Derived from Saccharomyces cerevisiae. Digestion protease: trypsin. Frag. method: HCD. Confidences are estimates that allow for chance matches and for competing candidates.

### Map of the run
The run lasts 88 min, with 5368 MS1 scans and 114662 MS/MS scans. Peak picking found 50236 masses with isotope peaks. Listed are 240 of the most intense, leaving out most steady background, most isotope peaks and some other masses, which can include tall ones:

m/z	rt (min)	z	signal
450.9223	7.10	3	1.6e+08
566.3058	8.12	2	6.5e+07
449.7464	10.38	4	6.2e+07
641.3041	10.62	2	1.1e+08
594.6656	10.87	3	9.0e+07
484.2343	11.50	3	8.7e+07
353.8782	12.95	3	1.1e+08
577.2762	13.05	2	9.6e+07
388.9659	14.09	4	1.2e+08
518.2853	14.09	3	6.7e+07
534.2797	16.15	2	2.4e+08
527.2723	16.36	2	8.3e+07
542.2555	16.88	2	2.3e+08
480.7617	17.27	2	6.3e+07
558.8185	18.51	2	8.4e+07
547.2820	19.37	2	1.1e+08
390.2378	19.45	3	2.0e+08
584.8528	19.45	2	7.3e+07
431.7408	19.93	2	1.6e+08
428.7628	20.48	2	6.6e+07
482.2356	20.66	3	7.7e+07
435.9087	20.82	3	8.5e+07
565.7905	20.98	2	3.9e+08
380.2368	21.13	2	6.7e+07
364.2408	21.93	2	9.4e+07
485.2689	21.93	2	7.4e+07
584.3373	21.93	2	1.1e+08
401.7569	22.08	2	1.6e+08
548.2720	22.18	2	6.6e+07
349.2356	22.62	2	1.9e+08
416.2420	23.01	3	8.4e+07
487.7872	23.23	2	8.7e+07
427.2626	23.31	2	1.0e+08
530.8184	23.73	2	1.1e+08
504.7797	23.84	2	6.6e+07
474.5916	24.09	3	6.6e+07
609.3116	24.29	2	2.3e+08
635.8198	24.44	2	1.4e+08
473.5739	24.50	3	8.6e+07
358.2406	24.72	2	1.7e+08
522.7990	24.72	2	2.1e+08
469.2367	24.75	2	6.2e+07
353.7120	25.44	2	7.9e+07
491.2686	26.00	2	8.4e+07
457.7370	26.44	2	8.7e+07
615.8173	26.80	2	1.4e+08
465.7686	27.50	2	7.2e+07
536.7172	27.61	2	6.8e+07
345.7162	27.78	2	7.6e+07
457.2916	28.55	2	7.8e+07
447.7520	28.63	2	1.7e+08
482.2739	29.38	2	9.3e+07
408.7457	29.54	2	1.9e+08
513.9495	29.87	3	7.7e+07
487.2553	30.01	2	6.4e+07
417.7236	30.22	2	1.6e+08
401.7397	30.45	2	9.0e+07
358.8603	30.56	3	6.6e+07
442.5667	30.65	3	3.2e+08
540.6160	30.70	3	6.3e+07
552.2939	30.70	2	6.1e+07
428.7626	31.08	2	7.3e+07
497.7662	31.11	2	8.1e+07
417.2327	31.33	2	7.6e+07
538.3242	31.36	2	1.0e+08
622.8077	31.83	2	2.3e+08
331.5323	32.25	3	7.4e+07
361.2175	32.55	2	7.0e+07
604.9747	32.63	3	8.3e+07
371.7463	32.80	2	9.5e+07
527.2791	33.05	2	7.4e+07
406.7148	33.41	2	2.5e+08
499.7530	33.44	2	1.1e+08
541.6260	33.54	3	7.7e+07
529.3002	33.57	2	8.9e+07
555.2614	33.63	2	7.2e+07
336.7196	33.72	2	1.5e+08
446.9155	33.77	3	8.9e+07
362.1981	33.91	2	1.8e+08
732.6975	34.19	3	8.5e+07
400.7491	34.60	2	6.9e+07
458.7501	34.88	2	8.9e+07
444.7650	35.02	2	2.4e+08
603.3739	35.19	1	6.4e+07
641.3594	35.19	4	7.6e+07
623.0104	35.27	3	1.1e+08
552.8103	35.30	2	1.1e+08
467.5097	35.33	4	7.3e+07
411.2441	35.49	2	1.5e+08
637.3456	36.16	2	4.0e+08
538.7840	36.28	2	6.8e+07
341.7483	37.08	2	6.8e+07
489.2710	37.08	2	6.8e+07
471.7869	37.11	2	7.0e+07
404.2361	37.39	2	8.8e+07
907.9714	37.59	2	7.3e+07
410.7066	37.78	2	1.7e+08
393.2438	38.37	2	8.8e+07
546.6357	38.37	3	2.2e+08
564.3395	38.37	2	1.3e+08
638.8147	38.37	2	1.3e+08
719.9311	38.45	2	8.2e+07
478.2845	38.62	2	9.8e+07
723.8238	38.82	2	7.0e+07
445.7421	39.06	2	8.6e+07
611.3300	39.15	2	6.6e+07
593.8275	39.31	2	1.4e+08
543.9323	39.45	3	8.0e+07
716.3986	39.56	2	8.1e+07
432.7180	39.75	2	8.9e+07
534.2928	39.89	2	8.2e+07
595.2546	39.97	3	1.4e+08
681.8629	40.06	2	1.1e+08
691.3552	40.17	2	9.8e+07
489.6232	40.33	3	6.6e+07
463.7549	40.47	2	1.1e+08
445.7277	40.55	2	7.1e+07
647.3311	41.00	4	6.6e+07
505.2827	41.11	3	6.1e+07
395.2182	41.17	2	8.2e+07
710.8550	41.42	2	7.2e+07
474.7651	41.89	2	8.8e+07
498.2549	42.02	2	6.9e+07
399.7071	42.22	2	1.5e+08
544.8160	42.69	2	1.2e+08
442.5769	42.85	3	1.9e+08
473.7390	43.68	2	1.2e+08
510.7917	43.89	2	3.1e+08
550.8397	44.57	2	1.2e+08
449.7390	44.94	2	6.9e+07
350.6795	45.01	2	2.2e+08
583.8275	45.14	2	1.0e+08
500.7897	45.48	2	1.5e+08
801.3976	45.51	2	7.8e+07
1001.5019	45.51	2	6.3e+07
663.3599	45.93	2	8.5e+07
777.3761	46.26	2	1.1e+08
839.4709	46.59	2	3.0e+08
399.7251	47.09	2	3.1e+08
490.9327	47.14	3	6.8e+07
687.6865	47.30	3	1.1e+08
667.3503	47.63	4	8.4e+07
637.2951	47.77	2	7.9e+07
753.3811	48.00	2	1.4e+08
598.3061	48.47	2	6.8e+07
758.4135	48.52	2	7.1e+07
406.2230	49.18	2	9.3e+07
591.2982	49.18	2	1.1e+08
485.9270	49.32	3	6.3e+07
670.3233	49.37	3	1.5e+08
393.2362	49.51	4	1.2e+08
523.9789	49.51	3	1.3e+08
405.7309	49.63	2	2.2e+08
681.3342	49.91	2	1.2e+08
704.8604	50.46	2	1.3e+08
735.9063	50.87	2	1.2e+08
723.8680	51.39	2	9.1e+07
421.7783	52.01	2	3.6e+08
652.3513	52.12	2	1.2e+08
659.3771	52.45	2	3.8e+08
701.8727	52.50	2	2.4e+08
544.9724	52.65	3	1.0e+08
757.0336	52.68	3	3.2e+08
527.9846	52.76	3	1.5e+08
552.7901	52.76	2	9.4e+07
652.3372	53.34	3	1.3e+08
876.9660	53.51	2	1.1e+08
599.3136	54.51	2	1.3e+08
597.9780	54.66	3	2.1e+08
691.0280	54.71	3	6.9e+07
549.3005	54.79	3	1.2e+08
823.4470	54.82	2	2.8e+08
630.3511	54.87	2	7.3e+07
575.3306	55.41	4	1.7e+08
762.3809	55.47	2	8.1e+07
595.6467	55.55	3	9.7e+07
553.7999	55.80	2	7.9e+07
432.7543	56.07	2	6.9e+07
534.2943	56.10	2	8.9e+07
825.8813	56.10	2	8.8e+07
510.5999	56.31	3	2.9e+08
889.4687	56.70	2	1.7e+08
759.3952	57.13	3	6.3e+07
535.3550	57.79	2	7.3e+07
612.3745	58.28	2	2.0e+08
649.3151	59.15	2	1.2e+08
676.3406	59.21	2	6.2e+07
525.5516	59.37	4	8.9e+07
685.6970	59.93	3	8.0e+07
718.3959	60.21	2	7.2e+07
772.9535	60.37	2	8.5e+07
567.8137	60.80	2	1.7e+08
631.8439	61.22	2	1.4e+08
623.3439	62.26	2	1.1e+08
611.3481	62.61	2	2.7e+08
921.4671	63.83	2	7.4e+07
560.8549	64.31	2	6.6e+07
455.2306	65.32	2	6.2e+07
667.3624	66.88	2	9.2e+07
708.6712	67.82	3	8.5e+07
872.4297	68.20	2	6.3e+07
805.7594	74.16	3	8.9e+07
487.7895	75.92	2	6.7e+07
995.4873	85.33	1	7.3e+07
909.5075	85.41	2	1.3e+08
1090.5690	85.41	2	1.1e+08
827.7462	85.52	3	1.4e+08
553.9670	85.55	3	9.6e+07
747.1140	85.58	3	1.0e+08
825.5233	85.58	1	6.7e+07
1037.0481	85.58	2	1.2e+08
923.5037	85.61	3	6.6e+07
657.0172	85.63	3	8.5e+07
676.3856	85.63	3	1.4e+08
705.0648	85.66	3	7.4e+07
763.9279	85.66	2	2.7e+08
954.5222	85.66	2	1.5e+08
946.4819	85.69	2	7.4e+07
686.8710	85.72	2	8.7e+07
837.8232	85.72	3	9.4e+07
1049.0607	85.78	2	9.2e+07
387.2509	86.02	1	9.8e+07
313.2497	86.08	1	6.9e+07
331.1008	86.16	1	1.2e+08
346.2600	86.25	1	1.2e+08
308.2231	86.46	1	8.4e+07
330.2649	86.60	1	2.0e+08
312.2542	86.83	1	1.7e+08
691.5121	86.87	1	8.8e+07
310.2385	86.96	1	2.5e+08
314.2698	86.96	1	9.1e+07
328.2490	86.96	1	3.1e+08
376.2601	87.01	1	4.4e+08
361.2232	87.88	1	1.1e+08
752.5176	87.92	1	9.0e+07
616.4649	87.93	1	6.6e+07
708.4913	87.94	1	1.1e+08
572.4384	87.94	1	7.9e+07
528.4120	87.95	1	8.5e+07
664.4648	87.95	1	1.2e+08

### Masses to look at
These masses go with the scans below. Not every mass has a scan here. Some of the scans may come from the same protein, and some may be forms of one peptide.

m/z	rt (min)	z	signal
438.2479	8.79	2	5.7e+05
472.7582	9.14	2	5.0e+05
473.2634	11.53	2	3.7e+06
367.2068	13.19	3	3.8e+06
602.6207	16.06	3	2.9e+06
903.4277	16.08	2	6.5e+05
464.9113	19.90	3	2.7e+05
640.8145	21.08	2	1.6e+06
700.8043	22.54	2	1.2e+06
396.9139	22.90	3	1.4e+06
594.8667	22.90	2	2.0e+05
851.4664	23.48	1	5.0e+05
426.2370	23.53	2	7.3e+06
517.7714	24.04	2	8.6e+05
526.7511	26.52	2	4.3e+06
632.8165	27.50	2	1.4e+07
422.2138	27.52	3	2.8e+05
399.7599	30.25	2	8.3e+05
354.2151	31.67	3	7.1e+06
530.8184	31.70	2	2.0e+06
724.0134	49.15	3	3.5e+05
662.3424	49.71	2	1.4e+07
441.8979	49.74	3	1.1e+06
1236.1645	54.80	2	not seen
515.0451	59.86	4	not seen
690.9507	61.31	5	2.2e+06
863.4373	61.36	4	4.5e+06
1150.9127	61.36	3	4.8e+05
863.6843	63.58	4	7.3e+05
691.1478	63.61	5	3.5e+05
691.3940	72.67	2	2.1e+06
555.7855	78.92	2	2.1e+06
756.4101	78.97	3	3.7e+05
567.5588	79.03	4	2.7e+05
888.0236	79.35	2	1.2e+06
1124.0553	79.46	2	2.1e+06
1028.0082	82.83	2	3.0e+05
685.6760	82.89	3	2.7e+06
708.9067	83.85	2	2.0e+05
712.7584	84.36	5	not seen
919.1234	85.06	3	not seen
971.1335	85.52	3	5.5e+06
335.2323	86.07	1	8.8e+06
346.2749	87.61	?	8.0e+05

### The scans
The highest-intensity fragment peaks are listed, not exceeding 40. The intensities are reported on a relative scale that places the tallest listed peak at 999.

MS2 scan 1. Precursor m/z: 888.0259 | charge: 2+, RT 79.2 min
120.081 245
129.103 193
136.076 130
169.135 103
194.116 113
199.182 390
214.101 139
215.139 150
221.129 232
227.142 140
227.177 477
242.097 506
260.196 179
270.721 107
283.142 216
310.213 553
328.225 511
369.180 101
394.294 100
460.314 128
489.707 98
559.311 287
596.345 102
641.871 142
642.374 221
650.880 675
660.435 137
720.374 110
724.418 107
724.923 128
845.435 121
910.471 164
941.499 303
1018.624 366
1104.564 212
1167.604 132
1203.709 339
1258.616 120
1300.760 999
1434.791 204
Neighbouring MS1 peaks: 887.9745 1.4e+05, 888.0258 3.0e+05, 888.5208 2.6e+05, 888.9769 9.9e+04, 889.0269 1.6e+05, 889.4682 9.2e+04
Interpreted peaks: Imm-F = 120.081, y1-18 = 129.103, a2 = 199.182, LT internal = 215.139, b2 = 227.177, y2 = 260.196, PGQ internal = 283.142, b3-18 = 310.213, b3 = 328.225, y4 = 460.314, y13-18^2 = 641.871, y13-17^2 = 642.374, y13^2 = 650.880, y6 = 660.435, y14^2 = 724.418, y14^2 M+1 = 724.923, y10 = 1018.624, y12 = 1203.709, y13 = 1300.760
Best hit: LLTFPGQGTSISISILK
Reliability: 99%
Alternatives: none

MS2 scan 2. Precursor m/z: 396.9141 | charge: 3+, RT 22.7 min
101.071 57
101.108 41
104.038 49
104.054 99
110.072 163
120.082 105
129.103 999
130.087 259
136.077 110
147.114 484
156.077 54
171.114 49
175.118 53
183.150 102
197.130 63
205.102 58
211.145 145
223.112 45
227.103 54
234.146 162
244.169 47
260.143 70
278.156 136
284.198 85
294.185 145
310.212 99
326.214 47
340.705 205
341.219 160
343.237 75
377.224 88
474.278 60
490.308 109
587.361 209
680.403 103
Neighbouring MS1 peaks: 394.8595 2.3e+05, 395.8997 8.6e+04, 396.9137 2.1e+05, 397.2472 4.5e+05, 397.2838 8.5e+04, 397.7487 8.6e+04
Interpreted peaks: a1 = 101.108, Imm-M = 104.054, y1-18 = 129.103, y1-17 = 130.087, y1 = 147.114, y2-18 = 260.143, y2 = 278.156, y5^2 = 294.185, PLV internal = 310.212, b3 = 343.237, y3 = 377.224, b4 = 474.278, y4 = 490.308, y5 = 587.361
Best hit: KLTMKPLVMK
Reliability: 99%
Alternatives: none

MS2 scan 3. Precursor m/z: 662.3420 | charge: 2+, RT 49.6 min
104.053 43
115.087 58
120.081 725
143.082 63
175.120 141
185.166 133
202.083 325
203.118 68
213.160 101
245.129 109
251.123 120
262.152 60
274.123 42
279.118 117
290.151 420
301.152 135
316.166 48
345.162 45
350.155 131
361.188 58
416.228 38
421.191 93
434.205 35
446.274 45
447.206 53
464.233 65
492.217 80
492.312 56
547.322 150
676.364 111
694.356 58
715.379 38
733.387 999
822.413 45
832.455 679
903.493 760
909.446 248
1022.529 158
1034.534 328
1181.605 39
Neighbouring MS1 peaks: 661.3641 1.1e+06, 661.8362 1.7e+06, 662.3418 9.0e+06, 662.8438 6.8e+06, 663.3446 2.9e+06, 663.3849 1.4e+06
Interpreted peaks: Imm-M = 104.053, a2 = 115.087, Imm-F = 120.081, b2 = 143.082, y1 = 175.120, y2-17 = 245.129, FM-28 internal = 251.123, y2 = 262.152, FM internal = 279.118, b3 = 290.151, AFM internal = 350.155, b4 = 421.191, y4 = 446.274, y5 = 547.322, y6 = 676.364, y7-18 = 715.379, y7 = 733.387, y8 = 832.455, y9 = 903.493, y10 = 1034.534, y11 = 1181.605
Best hit: AAFMAVGETALSR
Reliability: 99%
Alternatives: none

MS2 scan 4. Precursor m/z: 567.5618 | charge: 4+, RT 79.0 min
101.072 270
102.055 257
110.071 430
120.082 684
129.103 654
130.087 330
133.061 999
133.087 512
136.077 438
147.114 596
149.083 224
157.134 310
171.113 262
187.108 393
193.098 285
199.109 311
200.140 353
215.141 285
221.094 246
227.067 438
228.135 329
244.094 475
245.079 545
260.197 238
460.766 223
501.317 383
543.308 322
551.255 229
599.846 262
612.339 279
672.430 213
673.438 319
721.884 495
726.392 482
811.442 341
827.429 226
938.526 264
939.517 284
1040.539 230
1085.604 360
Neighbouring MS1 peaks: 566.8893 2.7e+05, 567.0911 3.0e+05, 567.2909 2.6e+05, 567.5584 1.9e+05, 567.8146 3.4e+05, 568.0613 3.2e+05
Interpreted peaks: Imm-Q = 101.072, Imm-E = 102.055, Imm-H = 110.071, Imm-F = 120.082, y1-18 = 129.103, y1-17 = 130.087, y1 = 147.114, y2 = 260.197, y8-18^2 = 460.766, y9^2 = 543.308, y10^2 = 599.846, b6 = 612.339, y6 = 672.430, y12^2 = 721.884, b7 = 726.392, y8 = 938.526, y9 = 1085.604
Best hit: KVAQGQNVDEIFEHALDIIK
Reliability: 90%
Alternatives: none

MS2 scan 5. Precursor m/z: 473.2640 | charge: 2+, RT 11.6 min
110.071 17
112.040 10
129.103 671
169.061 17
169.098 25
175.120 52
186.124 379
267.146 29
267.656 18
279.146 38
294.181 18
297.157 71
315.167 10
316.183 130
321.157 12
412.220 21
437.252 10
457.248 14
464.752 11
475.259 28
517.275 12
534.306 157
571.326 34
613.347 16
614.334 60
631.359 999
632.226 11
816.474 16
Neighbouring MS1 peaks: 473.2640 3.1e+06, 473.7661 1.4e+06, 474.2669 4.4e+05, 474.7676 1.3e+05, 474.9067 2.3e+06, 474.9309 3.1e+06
Interpreted peaks: b2-18 = 169.061, y1 = 175.120, GK internal = 186.124, y4^2 = 267.656, PPV internal = 294.181, b3-18 = 297.157, b3 = 315.167, y5^2 = 316.183, y2-17 = 321.157, b4 = 412.220, y3 = 437.252, PPVY internal = 457.248, prec-17^2 = 464.752, y4-17 = 517.275, y4 = 534.306, y5-17 = 614.334, y5 = 631.359, y7 = 816.474
Best hit: [+42.0106]-SGKPPVYR
Reliability: 99%
Alternatives: none

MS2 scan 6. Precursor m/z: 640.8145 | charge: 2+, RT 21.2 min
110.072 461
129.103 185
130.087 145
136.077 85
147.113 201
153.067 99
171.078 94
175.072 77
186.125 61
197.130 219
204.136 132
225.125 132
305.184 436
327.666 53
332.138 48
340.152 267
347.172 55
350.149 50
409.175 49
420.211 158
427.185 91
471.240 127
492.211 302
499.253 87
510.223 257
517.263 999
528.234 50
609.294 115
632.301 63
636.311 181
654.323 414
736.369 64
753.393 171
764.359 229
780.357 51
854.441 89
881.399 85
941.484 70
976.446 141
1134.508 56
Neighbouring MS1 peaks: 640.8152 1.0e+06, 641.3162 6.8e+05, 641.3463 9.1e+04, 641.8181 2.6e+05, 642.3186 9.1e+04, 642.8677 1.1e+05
Interpreted peaks: Imm-H = 110.072, y1-18 = 129.103, y1-17 = 130.087, y1 = 147.113, y2-18 = 186.125, a2 = 197.130, y2 = 204.136, b2 = 225.125, y3 = 305.184, y6^2 = 327.666, b3 = 340.152, HPD internal = 350.149, b4-18 = 409.175, y4 = 420.211, b4 = 427.185, y9^2 = 471.240, y5-18 = 499.253, b5-18 = 510.223, y5 = 517.263, b5 = 528.234, b6-18 = 609.294, prec-17^2 = 632.301, y6-18 = 636.311, y6 = 654.323, y7-17 = 736.369, y7 = 753.393, b7 = 764.359, y8 = 854.441, y9 = 941.484, b9 = 976.446, b11 = 1134.508
Best hit: [-17.0265]-QLDSTVHPDTGK
Reliability: 99%
Alternatives: none

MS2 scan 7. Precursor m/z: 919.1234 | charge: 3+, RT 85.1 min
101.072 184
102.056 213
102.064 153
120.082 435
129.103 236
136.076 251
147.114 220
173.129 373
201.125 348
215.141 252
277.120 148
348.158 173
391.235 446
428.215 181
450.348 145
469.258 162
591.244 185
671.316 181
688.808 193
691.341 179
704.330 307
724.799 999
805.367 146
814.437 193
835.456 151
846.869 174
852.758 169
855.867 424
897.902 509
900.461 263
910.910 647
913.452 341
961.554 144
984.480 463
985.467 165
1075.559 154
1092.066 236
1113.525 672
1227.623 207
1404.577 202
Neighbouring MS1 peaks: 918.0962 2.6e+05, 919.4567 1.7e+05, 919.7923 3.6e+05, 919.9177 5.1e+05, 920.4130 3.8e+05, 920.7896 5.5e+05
Interpreted peaks: Imm-Q = 101.072, Imm-E = 102.056, Imm-F = 120.082, a2 = 173.129, b2 = 201.125, y3 = 469.258, y5 = 671.316, b7 = 814.437, y7 = 913.452, y8 = 984.480, y18^2 = 1092.066, y9 = 1113.525
Best hit: SLEQDKLSDKEQQLEAELSDFFR
Reliability: 90%
Alternatives: none

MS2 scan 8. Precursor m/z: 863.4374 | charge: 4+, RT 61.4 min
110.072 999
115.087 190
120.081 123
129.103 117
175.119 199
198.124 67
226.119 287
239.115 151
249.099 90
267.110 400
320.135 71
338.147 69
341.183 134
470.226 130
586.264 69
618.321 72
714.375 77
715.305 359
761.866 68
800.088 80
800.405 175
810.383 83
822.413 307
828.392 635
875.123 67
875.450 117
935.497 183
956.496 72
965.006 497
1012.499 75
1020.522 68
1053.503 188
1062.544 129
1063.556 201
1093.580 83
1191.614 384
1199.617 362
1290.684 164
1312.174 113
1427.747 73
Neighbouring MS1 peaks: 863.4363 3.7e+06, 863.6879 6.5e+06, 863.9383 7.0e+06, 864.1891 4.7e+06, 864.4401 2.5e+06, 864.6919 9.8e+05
Interpreted peaks: Imm-H = 110.072, Imm-F = 120.081, y1 = 175.119, PQ-28 internal = 198.124, PQ internal = 226.119, a2 = 239.115, b2-18 = 249.099, b2 = 267.110, b3-18 = 320.135, b3 = 338.147, PDK internal = 341.183, PDKE internal = 470.226, b5 = 586.264, y5 = 618.321, y12^2 = 714.375, b6 = 715.305, b13^2 = 761.866, y7 = 822.413, b7 = 828.392, y23^3 = 875.123, y23^3 M+1 = 875.450, y8 = 935.497, y17-17^2 = 956.496, y17^2 = 965.006, b18^2 = 1012.499, y18-18^2 = 1020.522, b9 = 1053.503, y9 = 1063.556, y19^2 = 1093.580, y10 = 1191.614, y21^2 = 1199.617, y11 = 1290.684, y23^2 = 1312.174, y12 = 1427.747
Best hit: HEATFELPQPDKEPGTVFHVQQLGFTLNDR
Reliability: 99%
Alternatives: none

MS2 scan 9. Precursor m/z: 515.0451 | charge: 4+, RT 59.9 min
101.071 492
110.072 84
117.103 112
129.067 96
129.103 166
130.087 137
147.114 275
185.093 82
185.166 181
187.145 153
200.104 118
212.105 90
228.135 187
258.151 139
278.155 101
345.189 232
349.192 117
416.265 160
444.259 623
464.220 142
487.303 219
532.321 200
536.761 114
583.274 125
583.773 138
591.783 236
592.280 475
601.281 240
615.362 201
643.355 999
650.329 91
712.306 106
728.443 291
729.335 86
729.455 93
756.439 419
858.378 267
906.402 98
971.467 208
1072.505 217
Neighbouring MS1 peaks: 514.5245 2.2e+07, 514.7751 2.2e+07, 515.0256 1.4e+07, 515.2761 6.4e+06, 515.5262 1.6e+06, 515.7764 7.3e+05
Interpreted peaks: none made
Best hit: not identified

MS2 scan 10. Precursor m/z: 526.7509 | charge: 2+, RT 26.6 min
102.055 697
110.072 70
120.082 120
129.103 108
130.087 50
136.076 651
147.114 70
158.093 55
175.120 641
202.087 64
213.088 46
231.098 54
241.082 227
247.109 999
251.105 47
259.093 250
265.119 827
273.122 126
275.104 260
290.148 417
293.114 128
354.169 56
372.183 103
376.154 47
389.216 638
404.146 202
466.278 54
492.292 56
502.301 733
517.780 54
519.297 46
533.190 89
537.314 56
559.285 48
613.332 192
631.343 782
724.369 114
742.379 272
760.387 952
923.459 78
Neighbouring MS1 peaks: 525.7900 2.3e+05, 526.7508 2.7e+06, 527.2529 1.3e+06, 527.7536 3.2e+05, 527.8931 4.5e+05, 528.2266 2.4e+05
Interpreted peaks: a1 = 102.055, Imm-Y = 136.076, y1-17 = 158.093, y1 = 175.120, EE-28 internal = 231.098, EE-18 internal = 241.082, EE internal = 259.093, a2 = 265.119, y2-17 = 273.122, b2-18 = 275.104, y2 = 290.148, b2 = 293.114, y3 = 389.216, b3-18 = 404.146, y4 = 502.301, b4-18 = 533.190, y5-18 = 613.332, y5 = 631.343, y6-18 = 742.379, y6 = 760.387, y7 = 923.459
Best hit: EYEELVDR
Reliability: 99%
Alternatives: none

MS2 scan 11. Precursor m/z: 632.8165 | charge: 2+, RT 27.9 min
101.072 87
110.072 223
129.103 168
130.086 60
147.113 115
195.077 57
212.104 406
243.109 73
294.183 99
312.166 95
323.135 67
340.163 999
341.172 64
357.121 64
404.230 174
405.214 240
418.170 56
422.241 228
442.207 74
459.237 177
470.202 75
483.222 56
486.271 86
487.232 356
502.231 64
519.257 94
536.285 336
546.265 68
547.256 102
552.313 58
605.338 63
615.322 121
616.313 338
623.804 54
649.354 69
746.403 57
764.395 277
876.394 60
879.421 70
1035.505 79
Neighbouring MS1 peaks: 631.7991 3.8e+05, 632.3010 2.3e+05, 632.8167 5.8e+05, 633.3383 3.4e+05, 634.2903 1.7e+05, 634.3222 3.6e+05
Interpreted peaks: a1 = 101.072, b2-18 = 212.104, b5-18 = 483.222, y4 = 552.313, prec-18^2 = 623.804, y6 = 764.395, y7 = 879.421, y9 = 1035.505
Best hit: QTGVDPDYITR
Reliability: 90%
Alternatives: none

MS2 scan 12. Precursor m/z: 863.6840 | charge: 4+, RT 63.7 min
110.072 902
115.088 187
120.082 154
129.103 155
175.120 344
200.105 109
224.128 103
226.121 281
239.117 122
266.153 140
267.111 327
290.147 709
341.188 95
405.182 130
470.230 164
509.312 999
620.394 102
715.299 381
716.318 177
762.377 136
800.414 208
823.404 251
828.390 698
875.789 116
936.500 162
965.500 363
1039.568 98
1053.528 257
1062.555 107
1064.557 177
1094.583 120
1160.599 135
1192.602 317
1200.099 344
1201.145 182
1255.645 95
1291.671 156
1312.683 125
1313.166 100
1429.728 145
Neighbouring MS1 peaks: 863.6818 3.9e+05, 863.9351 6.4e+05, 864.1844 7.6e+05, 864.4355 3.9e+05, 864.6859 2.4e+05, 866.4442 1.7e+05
Against scan 8, this peptide measures about 0.99 Da heavier. Recurring here: scan 8's b2, b6, b7 and y1. Shifted by that mass: scan 8's y7 to 823.404, y8 to 936.500, y9 to 1064.557, y10 to 1192.602, y11 to 1291.671.
Interpreted peaks: Imm-H = 110.072, Imm-F = 120.082, y1 = 175.120, PQ internal = 226.121, a2 = 239.117, b2 = 267.111, y2 = 290.147, y3 = 405.182, PDKE internal = 470.230, b6 = 715.299, y21^3 = 800.414, y7 = 823.404, b7 = 828.390, y8 = 936.500, y17^2 = 965.500, y28^3 = 1062.555, y9 = 1064.557, y10 = 1192.602, y21^2 = 1200.099, y22-17^2 = 1255.645, y11 = 1291.671, y23^2 = 1312.683
Best hit: HEATFELPQPDKEPGTVFHVQQLGFTLN[+0.9840]DR
Reliability: 90%
Alternatives: none

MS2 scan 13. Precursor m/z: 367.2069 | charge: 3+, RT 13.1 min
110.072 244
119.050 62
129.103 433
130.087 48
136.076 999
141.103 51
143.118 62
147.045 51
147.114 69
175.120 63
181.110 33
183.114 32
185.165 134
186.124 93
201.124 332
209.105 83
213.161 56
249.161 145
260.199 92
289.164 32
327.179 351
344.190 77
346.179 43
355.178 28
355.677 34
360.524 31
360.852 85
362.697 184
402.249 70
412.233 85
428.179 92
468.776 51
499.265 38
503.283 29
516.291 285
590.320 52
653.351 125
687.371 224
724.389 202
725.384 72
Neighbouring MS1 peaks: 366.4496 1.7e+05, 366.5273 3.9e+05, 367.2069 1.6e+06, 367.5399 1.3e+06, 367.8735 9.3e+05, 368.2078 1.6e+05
Interpreted peaks: Imm-H = 110.072, Imm-Y = 136.076, y1 = 175.120, AH-28 internal = 181.110, LV-28 internal = 185.165, AH internal = 209.105, LV internal = 213.161, a2 = 249.161, y2 = 289.164, y5^2 = 327.179, y6^2 = 362.697, y3 = 402.249, y7^2 = 412.233, y8^2 = 468.776, y4-17 = 499.265, y4 = 516.291, y5 = 653.351, y6 = 724.389
Best hit: YLVAHNINR
Reliability: 99%
Alternatives: none

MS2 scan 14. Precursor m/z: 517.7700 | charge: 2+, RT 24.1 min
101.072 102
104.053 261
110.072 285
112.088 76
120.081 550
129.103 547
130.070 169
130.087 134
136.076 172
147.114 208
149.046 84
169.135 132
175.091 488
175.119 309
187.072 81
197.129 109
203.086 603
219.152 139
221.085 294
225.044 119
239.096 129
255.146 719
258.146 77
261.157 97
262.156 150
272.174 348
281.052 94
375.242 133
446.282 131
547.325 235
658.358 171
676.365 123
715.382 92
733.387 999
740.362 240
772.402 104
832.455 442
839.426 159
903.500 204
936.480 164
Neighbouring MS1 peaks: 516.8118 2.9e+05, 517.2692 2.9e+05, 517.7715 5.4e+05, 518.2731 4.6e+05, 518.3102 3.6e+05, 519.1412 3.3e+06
Against scan 3, the neutral mass is about 289.14 Da lighter. Recurring here: that scan's y1, y5, y6, y7, y8 and y9.
Interpreted peaks: Imm-M = 104.053, Imm-R-17 = 112.088, a2 = 175.091, y1 = 175.119, GE internal = 187.072, b2 = 203.086, y3 = 375.242, y5 = 547.325, y6-18 = 658.358, y6 = 676.365, y7-18 = 715.382, y7 = 733.387, y8 = 832.455, y9 = 903.500
Best hit: MAVGETALSR
Reliability: 99%
Alternatives: none

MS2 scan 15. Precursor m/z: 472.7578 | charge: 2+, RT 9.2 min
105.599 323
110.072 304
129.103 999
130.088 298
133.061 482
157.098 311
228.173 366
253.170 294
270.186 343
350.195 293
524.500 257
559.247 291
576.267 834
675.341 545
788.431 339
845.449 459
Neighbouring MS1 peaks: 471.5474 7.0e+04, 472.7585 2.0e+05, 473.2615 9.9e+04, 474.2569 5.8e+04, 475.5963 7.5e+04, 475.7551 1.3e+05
Interpreted peaks: a2 = 129.103, y1 = 133.061, b2 = 157.098, VK internal = 228.173, b3 = 270.186, y5-17 = 559.247, y5 = 576.267, y6 = 675.341, y7 = 788.431, y8 = 845.449
Best hit: VGIVKGEEN
Reliability: 99%
Alternatives: none

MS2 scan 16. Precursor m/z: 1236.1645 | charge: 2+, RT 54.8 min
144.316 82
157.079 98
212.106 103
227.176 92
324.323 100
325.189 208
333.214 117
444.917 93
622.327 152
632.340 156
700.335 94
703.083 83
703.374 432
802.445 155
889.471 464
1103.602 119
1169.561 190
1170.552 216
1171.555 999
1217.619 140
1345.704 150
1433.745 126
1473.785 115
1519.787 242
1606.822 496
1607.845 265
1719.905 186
Interpreted peaks: PN internal = 212.106, b2 = 227.176, PNL internal = 325.189, y3 = 333.214, b6-17 = 622.327, y6 = 632.340, y7 = 703.374, y8 = 802.445, y9 = 889.471, y11 = 1103.602, y13 = 1345.704, y15 = 1519.787, y16 = 1606.822, y17 = 1719.905
Best hit: LLNSPNLLSSSQNTISVANANSVK
Reliability: 90%
Alternatives: none

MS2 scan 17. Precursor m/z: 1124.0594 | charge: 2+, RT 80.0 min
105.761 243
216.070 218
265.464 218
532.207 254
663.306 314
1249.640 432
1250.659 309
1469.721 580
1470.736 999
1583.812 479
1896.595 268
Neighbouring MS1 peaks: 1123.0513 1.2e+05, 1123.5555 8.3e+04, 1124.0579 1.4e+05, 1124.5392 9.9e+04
Interpreted peaks: none made
Best hit: unknown

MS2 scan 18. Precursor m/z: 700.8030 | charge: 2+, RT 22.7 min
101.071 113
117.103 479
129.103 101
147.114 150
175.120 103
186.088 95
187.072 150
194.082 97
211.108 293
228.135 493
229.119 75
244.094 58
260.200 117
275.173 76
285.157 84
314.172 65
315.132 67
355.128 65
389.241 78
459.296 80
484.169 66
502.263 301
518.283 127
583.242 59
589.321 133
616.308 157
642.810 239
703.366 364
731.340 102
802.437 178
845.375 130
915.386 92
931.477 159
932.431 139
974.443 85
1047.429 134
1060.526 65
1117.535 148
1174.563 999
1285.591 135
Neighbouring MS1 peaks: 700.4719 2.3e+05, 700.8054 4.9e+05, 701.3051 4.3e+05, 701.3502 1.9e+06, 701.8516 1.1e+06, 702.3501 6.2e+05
Interpreted peaks: Imm-Q = 101.071, y1 = 175.120, y4 = 502.263, y5 = 616.308, y6 = 731.340, y7 = 845.375, y8-17 = 915.386, y9 = 1047.429
Best hit: [-17.0265]-QEIDSNDNPTER
Reliability: 99%
Alternatives: none

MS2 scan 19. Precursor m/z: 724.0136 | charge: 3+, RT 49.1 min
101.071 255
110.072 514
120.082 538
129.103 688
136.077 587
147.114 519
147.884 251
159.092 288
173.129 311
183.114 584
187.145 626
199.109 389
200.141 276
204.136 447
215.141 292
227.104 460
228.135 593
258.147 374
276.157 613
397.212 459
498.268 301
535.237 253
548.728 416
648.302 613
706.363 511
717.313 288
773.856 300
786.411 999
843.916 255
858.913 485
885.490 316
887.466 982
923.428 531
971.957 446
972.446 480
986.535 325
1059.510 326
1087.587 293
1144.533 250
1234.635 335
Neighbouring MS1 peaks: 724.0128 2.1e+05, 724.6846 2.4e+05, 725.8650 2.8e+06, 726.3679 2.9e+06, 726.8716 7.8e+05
Interpreted peaks: Imm-Q = 101.071, y1-18 = 129.103, Imm-Y = 136.077, y1 = 147.114, a2 = 200.141, b2 = 228.135, y2-18 = 258.147, y2 = 276.157, PEGL internal = 397.212, y16^3 = 648.302, y5 = 717.313, y12^2 = 773.856, y14^2 = 858.913, y15^2 = 923.428, y16^2 = 971.957, y8 = 1059.510
Best hit: LNPEGLTQEEVDKYYDEK
Reliability: 90%
Alternatives: none

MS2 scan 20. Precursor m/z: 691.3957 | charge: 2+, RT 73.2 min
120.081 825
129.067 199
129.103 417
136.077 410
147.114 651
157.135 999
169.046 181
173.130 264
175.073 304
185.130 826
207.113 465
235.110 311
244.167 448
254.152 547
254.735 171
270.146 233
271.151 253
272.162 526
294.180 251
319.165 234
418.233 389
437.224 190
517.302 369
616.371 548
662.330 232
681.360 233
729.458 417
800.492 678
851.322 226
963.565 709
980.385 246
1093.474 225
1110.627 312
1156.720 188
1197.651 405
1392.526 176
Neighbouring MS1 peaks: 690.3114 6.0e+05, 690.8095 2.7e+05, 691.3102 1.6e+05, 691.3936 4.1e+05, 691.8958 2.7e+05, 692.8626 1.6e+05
Interpreted peaks: Imm-F = 120.081, y1-18 = 129.103, Imm-Y = 136.077, y1 = 147.114, a2 = 157.135, b2 = 185.130, SF-28 internal = 207.113, SF internal = 235.110, a3 = 244.167, b3-18 = 254.152, b3 = 272.162, y3 = 319.165, y4 = 418.233, y5 = 517.302, y6 = 616.371, y7 = 729.458, y8 = 800.492, y9 = 963.565, y10 = 1110.627, y11 = 1197.651
Best hit: IASFYALVVVGDK
Reliability: 99%
Alternatives: none

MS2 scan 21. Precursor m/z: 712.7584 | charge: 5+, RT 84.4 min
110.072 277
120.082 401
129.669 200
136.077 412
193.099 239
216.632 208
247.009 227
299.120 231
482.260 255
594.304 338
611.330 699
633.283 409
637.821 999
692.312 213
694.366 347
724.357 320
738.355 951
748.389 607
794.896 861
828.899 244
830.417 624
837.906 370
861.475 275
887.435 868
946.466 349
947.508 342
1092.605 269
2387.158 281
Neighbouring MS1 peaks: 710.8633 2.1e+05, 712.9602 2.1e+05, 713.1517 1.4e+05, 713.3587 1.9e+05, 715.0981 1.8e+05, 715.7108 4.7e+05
Interpreted peaks: Imm-H = 110.072, Imm-Y = 136.077, y9^2 = 594.304, y5 = 611.330, b11^2 = 633.283, y10^2 = 637.821, y11^2 = 694.366, b13^2 = 738.355, y6 = 748.389, b14^2 = 794.896, y14-17^2 = 828.899, b15^2 = 830.417, y7 = 861.475, b16^2 = 887.435
Best hit: N[+0.9840]GTHTLM[+15.9949]ELNHPIIANLDGNISYYIHHALDR
Reliability: 70%
Alternatives: NGTHTLM[+15.9949]ELN[+0.9840]HPIIANLDGNISYYIHHALDR (confidence 10%)

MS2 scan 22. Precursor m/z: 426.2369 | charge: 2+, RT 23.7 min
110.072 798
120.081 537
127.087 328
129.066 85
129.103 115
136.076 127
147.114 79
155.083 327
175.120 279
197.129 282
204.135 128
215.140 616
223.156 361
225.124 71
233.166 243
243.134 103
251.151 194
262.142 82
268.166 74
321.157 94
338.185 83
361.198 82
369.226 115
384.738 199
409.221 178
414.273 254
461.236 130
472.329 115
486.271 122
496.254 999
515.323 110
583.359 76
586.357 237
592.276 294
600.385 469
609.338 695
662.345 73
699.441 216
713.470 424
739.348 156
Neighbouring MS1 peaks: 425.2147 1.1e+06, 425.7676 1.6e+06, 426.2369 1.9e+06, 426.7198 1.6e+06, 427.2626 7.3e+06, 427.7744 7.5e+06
Interpreted peaks: Imm-Y = 136.076, y1 = 175.120, a2 = 215.140, b2-18 = 225.124, b2 = 243.134, y2-17 = 321.157, y2 = 338.185, y3 = 409.221, y4 = 496.254, y5 = 609.338
Best hit: EIISAYR
Reliability: 99%
Alternatives: none

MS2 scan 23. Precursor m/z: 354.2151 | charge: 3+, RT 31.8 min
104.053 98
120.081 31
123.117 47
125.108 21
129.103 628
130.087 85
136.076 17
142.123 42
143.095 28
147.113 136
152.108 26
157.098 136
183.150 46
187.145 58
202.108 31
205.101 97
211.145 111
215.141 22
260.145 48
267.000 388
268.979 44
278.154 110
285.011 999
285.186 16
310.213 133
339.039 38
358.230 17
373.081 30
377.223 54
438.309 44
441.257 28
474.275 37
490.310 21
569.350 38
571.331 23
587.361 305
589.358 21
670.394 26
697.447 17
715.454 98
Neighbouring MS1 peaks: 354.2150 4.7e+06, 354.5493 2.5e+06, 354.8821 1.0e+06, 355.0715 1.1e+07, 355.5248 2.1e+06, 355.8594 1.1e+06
Against scan 2, this peptide measures about 128.10 Da lighter. The peaks in common include scan 2's y1, y2, y3, y4 and y5. Moved by the same mass: scan 2's b3 to 215.141 (b2 here).
Interpreted peaks: Imm-M = 104.053, y1-18 = 129.103, y1-17 = 130.087, y1 = 147.113, a2 = 187.145, b2 = 215.141, y2-18 = 260.145, y2 = 278.154, PLV internal = 310.213, y6^2 = 358.230, y3 = 377.223, KPLV internal = 438.309, PLVM internal = 441.257, b4 = 474.275, y4 = 490.310, b5 = 571.331, y5 = 587.361, y6 = 715.454
Best hit: LTMKPLVMK
Reliability: 99%
Alternatives: none

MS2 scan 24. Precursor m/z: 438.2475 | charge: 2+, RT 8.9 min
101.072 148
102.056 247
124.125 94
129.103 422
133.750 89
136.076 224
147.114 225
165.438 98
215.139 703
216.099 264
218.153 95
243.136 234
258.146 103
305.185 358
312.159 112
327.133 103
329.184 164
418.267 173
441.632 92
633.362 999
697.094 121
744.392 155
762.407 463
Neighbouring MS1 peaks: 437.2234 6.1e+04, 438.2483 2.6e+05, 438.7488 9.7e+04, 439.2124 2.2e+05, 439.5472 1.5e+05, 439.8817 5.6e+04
Interpreted peaks: Imm-Q = 101.072, Imm-E = 102.056, y1-18 = 129.103, y1 = 147.114, a2 = 215.139, SQ internal = 216.099, y2 = 218.153, b2 = 243.136, y3 = 305.185, b3-18 = 312.159, SQL internal = 329.184, y4 = 418.267, y6 = 633.362, y7-18 = 744.392, y7 = 762.407
Best hit: LESQLSAK
Reliability: 99%
Alternatives: none

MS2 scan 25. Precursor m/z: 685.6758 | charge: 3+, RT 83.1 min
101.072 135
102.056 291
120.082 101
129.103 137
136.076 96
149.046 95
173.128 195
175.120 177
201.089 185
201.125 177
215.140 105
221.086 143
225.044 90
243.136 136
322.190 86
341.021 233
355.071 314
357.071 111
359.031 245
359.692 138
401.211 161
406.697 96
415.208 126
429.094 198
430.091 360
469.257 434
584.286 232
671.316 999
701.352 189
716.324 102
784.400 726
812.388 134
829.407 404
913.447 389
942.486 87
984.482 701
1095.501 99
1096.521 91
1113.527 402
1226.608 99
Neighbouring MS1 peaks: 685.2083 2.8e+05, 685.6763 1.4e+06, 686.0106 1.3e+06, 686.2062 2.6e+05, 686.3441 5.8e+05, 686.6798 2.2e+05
Against scan 7, the neutral mass is about 700.34 Da lighter. Shared peaks include that scan's y3, y5, y7, y8 and y9.
Interpreted peaks: Imm-Q = 101.072, Imm-E = 102.056, Imm-F = 120.082, a2 = 173.128, y1 = 175.120, EA internal = 201.089, b2 = 201.125, LE-28 internal = 215.140, LE internal = 243.136, y2 = 322.190, b7-17^2 = 406.697, b7^2 = 415.208, y3 = 469.257, y4 = 584.286, y5 = 671.316, b6 = 701.352, y6 = 784.400, b7-17 = 812.388, b7 = 829.407, y7 = 913.447, b8 = 942.486, y8 = 984.482, y9 = 1113.527, y10 = 1226.608
Best hit: LSDKEQQLEAELSDFFR
Reliability: 99%
Alternatives: none

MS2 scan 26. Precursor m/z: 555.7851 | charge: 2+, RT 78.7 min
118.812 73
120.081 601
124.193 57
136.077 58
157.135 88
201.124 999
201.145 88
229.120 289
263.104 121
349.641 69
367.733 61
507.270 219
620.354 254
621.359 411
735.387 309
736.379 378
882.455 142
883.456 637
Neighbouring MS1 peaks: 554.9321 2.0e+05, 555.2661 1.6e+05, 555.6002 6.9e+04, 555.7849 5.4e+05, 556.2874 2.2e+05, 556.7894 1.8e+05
Interpreted peaks: Imm-F = 120.081, a2 = 201.124, b2 = 229.120, FD internal = 263.104, y4 = 507.270, y5 = 620.354, y6 = 735.387, y7 = 882.455
Best hit: DLFDIANFR
Reliability: 99%
Alternatives: none

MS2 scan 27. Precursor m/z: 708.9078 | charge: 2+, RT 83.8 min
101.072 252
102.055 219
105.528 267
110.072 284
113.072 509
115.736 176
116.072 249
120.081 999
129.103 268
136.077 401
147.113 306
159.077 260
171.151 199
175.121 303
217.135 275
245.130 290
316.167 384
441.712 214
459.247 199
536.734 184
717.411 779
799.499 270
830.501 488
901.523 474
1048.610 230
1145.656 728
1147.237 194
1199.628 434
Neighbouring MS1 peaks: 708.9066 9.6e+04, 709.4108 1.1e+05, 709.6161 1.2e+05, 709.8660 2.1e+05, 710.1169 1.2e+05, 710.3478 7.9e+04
Interpreted peaks: Imm-Q = 101.072, Imm-F = 120.081, b2 = 159.077, y1 = 175.121, PF-28 internal = 217.135, PF internal = 245.130, PFA internal = 316.167, y6 = 717.411, y7 = 830.501, y8 = 901.523, y9 = 1048.610, y10 = 1145.656
Best hit: SALPFALGIFPQR
Reliability: 99%
Alternatives: none

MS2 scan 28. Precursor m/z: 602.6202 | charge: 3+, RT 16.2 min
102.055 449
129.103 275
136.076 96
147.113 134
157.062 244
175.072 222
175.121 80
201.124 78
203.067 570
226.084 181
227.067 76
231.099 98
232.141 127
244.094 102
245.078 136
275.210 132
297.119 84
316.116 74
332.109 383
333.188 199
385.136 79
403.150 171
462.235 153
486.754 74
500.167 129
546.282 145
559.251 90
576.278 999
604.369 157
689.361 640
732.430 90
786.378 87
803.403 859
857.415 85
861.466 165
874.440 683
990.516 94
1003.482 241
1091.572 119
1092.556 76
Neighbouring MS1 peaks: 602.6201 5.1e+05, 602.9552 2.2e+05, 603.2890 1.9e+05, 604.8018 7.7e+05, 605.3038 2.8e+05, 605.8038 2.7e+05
Interpreted peaks: a1 = 102.055, y1-18 = 129.103, y1 = 147.113, b2-18 = 226.084, b2-17 = 227.067, b2 = 244.094, y2 = 275.210, y8-18^2 = 486.754, y9^2 = 546.282, y5 = 604.369, y6 = 732.430, y7 = 861.466, y8 = 990.516, y9 = 1091.572
Best hit: ENNEDLTEEQSEIKK
Reliability: 99%
Alternatives: none

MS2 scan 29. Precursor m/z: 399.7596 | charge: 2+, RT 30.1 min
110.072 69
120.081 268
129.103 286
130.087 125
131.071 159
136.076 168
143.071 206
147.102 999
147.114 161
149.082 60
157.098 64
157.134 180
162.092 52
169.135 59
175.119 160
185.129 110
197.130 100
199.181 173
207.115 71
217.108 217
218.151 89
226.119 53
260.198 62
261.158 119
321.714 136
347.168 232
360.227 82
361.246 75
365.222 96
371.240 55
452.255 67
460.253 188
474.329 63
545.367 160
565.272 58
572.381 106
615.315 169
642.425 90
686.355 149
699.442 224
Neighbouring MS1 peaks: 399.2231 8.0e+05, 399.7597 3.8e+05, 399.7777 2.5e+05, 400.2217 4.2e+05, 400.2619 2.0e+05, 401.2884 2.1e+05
Interpreted peaks: a2 = 129.103, y1-17 = 130.087, y1 = 147.114, b2 = 157.098, GPA internal = 226.119, y2 = 260.198, y6^2 = 321.714, y3 = 361.246, y4 = 474.329, y5 = 545.367, y6 = 642.425, y7 = 699.442
Best hit: VGPAITLK
Reliability: 99%
Alternatives: none

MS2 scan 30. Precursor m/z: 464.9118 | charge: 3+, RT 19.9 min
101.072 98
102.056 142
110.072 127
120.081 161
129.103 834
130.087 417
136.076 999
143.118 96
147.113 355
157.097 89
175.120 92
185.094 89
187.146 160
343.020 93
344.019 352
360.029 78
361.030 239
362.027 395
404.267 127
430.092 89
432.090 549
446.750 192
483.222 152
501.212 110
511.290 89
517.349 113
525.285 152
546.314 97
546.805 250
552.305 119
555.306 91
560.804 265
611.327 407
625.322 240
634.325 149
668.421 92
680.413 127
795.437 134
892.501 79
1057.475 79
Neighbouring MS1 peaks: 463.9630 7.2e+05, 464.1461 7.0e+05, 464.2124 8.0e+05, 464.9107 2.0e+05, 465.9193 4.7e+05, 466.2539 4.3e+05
Interpreted peaks: a1 = 101.072, y1-18 = 129.103, y1-17 = 130.087, Imm-Y = 136.076, y1 = 147.113, y3 = 404.267, y7^2 = 446.750, b5-18 = 483.222, y4 = 517.349, y5 = 680.413, y6 = 795.437, y7 = 892.501
Best hit: QTGVDPDYITRK
Reliability: 98%
Alternatives: none

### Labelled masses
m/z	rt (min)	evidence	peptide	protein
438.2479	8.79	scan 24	LESQLSAK	MGE1
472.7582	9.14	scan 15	VGIVKGEEN	MGE1
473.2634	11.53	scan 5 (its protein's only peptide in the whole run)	[+42.0106]-SGKPPVYR	MRP10 (rests on one peptide)
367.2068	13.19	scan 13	YLVAHNINR	MCT1
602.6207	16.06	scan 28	ENNEDLTEEQSEIKK	MGE1
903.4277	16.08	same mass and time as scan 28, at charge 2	ENNEDLTEEQSEIKK	MGE1
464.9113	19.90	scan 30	QTGVDPDYITRK	MRPS5
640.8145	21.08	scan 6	[-17.0265]-QLDSTVHPDTGK	FSF1
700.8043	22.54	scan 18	[-17.0265]-QEIDSNDNPTER	MRP4
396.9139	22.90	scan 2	KLTMKPLVMK	MRPS5
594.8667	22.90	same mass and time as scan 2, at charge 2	KLTMKPLVMK	MRPS5
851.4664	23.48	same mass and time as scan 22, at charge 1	EIISAYR	FSF1
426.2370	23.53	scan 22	EIISAYR	FSF1
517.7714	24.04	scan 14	MAVGETALSR	FSF1
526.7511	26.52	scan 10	EYEELVDR	FMC1
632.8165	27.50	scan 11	QTGVDPDYITR	MRPS5
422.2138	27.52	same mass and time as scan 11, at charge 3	QTGVDPDYITR	MRPS5
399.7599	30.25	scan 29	VGPAITLK	MDM12
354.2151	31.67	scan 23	LTMKPLVMK	MRPS5
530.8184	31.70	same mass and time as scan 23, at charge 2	LTMKPLVMK	MRPS5
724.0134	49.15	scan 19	LNPEGLTQEEVDKYYDEK	SFH5
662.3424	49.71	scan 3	AAFMAVGETALSR	FSF1
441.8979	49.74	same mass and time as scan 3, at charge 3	AAFMAVGETALSR	FSF1
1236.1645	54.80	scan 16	LLNSPNLLSSSQNTISVANANSVK	MCT1
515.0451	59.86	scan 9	unknown	-
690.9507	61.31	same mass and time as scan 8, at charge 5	HEATFELPQPDKEPGTVFHVQQLGFTLNDR	MGE1
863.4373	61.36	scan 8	HEATFELPQPDKEPGTVFHVQQLGFTLNDR	MGE1
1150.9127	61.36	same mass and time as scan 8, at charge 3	HEATFELPQPDKEPGTVFHVQQLGFTLNDR	MGE1
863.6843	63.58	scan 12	HEATFELPQPDKEPGTVFHVQQLGFTLN[+0.9840]DR	MGE1
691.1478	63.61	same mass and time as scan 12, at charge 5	HEATFELPQPDKEPGTVFHVQQLGFTLN[+0.9840]DR	MGE1
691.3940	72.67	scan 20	IASFYALVVVGDK	MRPS5
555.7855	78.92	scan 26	DLFDIANFR	MCT1
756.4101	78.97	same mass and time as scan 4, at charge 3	KVAQGQNVDEIFEHALDIIK	FMC1
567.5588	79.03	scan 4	KVAQGQNVDEIFEHALDIIK	FMC1
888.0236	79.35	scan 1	LLTFPGQGTSISISILK	MCT1
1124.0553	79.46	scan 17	unknown	-
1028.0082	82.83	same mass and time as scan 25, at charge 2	LSDKEQQLEAELSDFFR	MRP4
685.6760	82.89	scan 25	LSDKEQQLEAELSDFFR	MRP4
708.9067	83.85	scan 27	SALPFALGIFPQR	FSF1
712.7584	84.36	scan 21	N[+0.9840]GTHTLM[+15.9949]ELNHPIIANLDGNISYYIHHALDR (uncertain)	MCT1, if the peptide is right
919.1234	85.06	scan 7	SLEQDKLSDKEQQLEAELSDFFR	MRP4
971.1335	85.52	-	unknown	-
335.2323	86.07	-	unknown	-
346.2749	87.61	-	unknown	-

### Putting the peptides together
- Scans 1, 13, 16 and 26: 4 peptides of Malonyl CoA-acyl carrier protein transacylase, mitochondrial (MCT1, Q12283). These scans cover residues 3-19, 122-130, 141-149 and 173-196 of its 360 residues. Scan 21 may belong here too.
- Scans 2, 11, 20, 23 and 30: 5 peptides of Small ribosomal subunit protein uS5m (MRPS5, P33759). These scans cover residues 132-152 and 163-175 of its 307 residues.
- Scans 3, 6, 14, 22 and 27: 5 peptides of Sideroflexin FSF1 (FSF1, Q12029). These scans cover residues 49-55, 72-83, 226-238 and 283-295 of its 327 residues.
- Scans 4 and 10: 2 peptides of ATP synthase assembly factor FMC1, mitochondrial (FMC1, P40491). These scans cover residues 96-115 and 122-129 of its 155 residues.
- Scans 7, 18 and 25: 3 peptides of Small ribosomal subunit protein uS2m (MRP4, P32902). These scans cover residues 76-98 and 293-304 of its 394 residues.
- Scans 8, 12, 15, 24 and 28: 4 peptides of GrpE protein homolog, mitochondrial (MGE1, P38523). These scans cover residues 55-77, 184-213 and 220-228 of its 228 residues.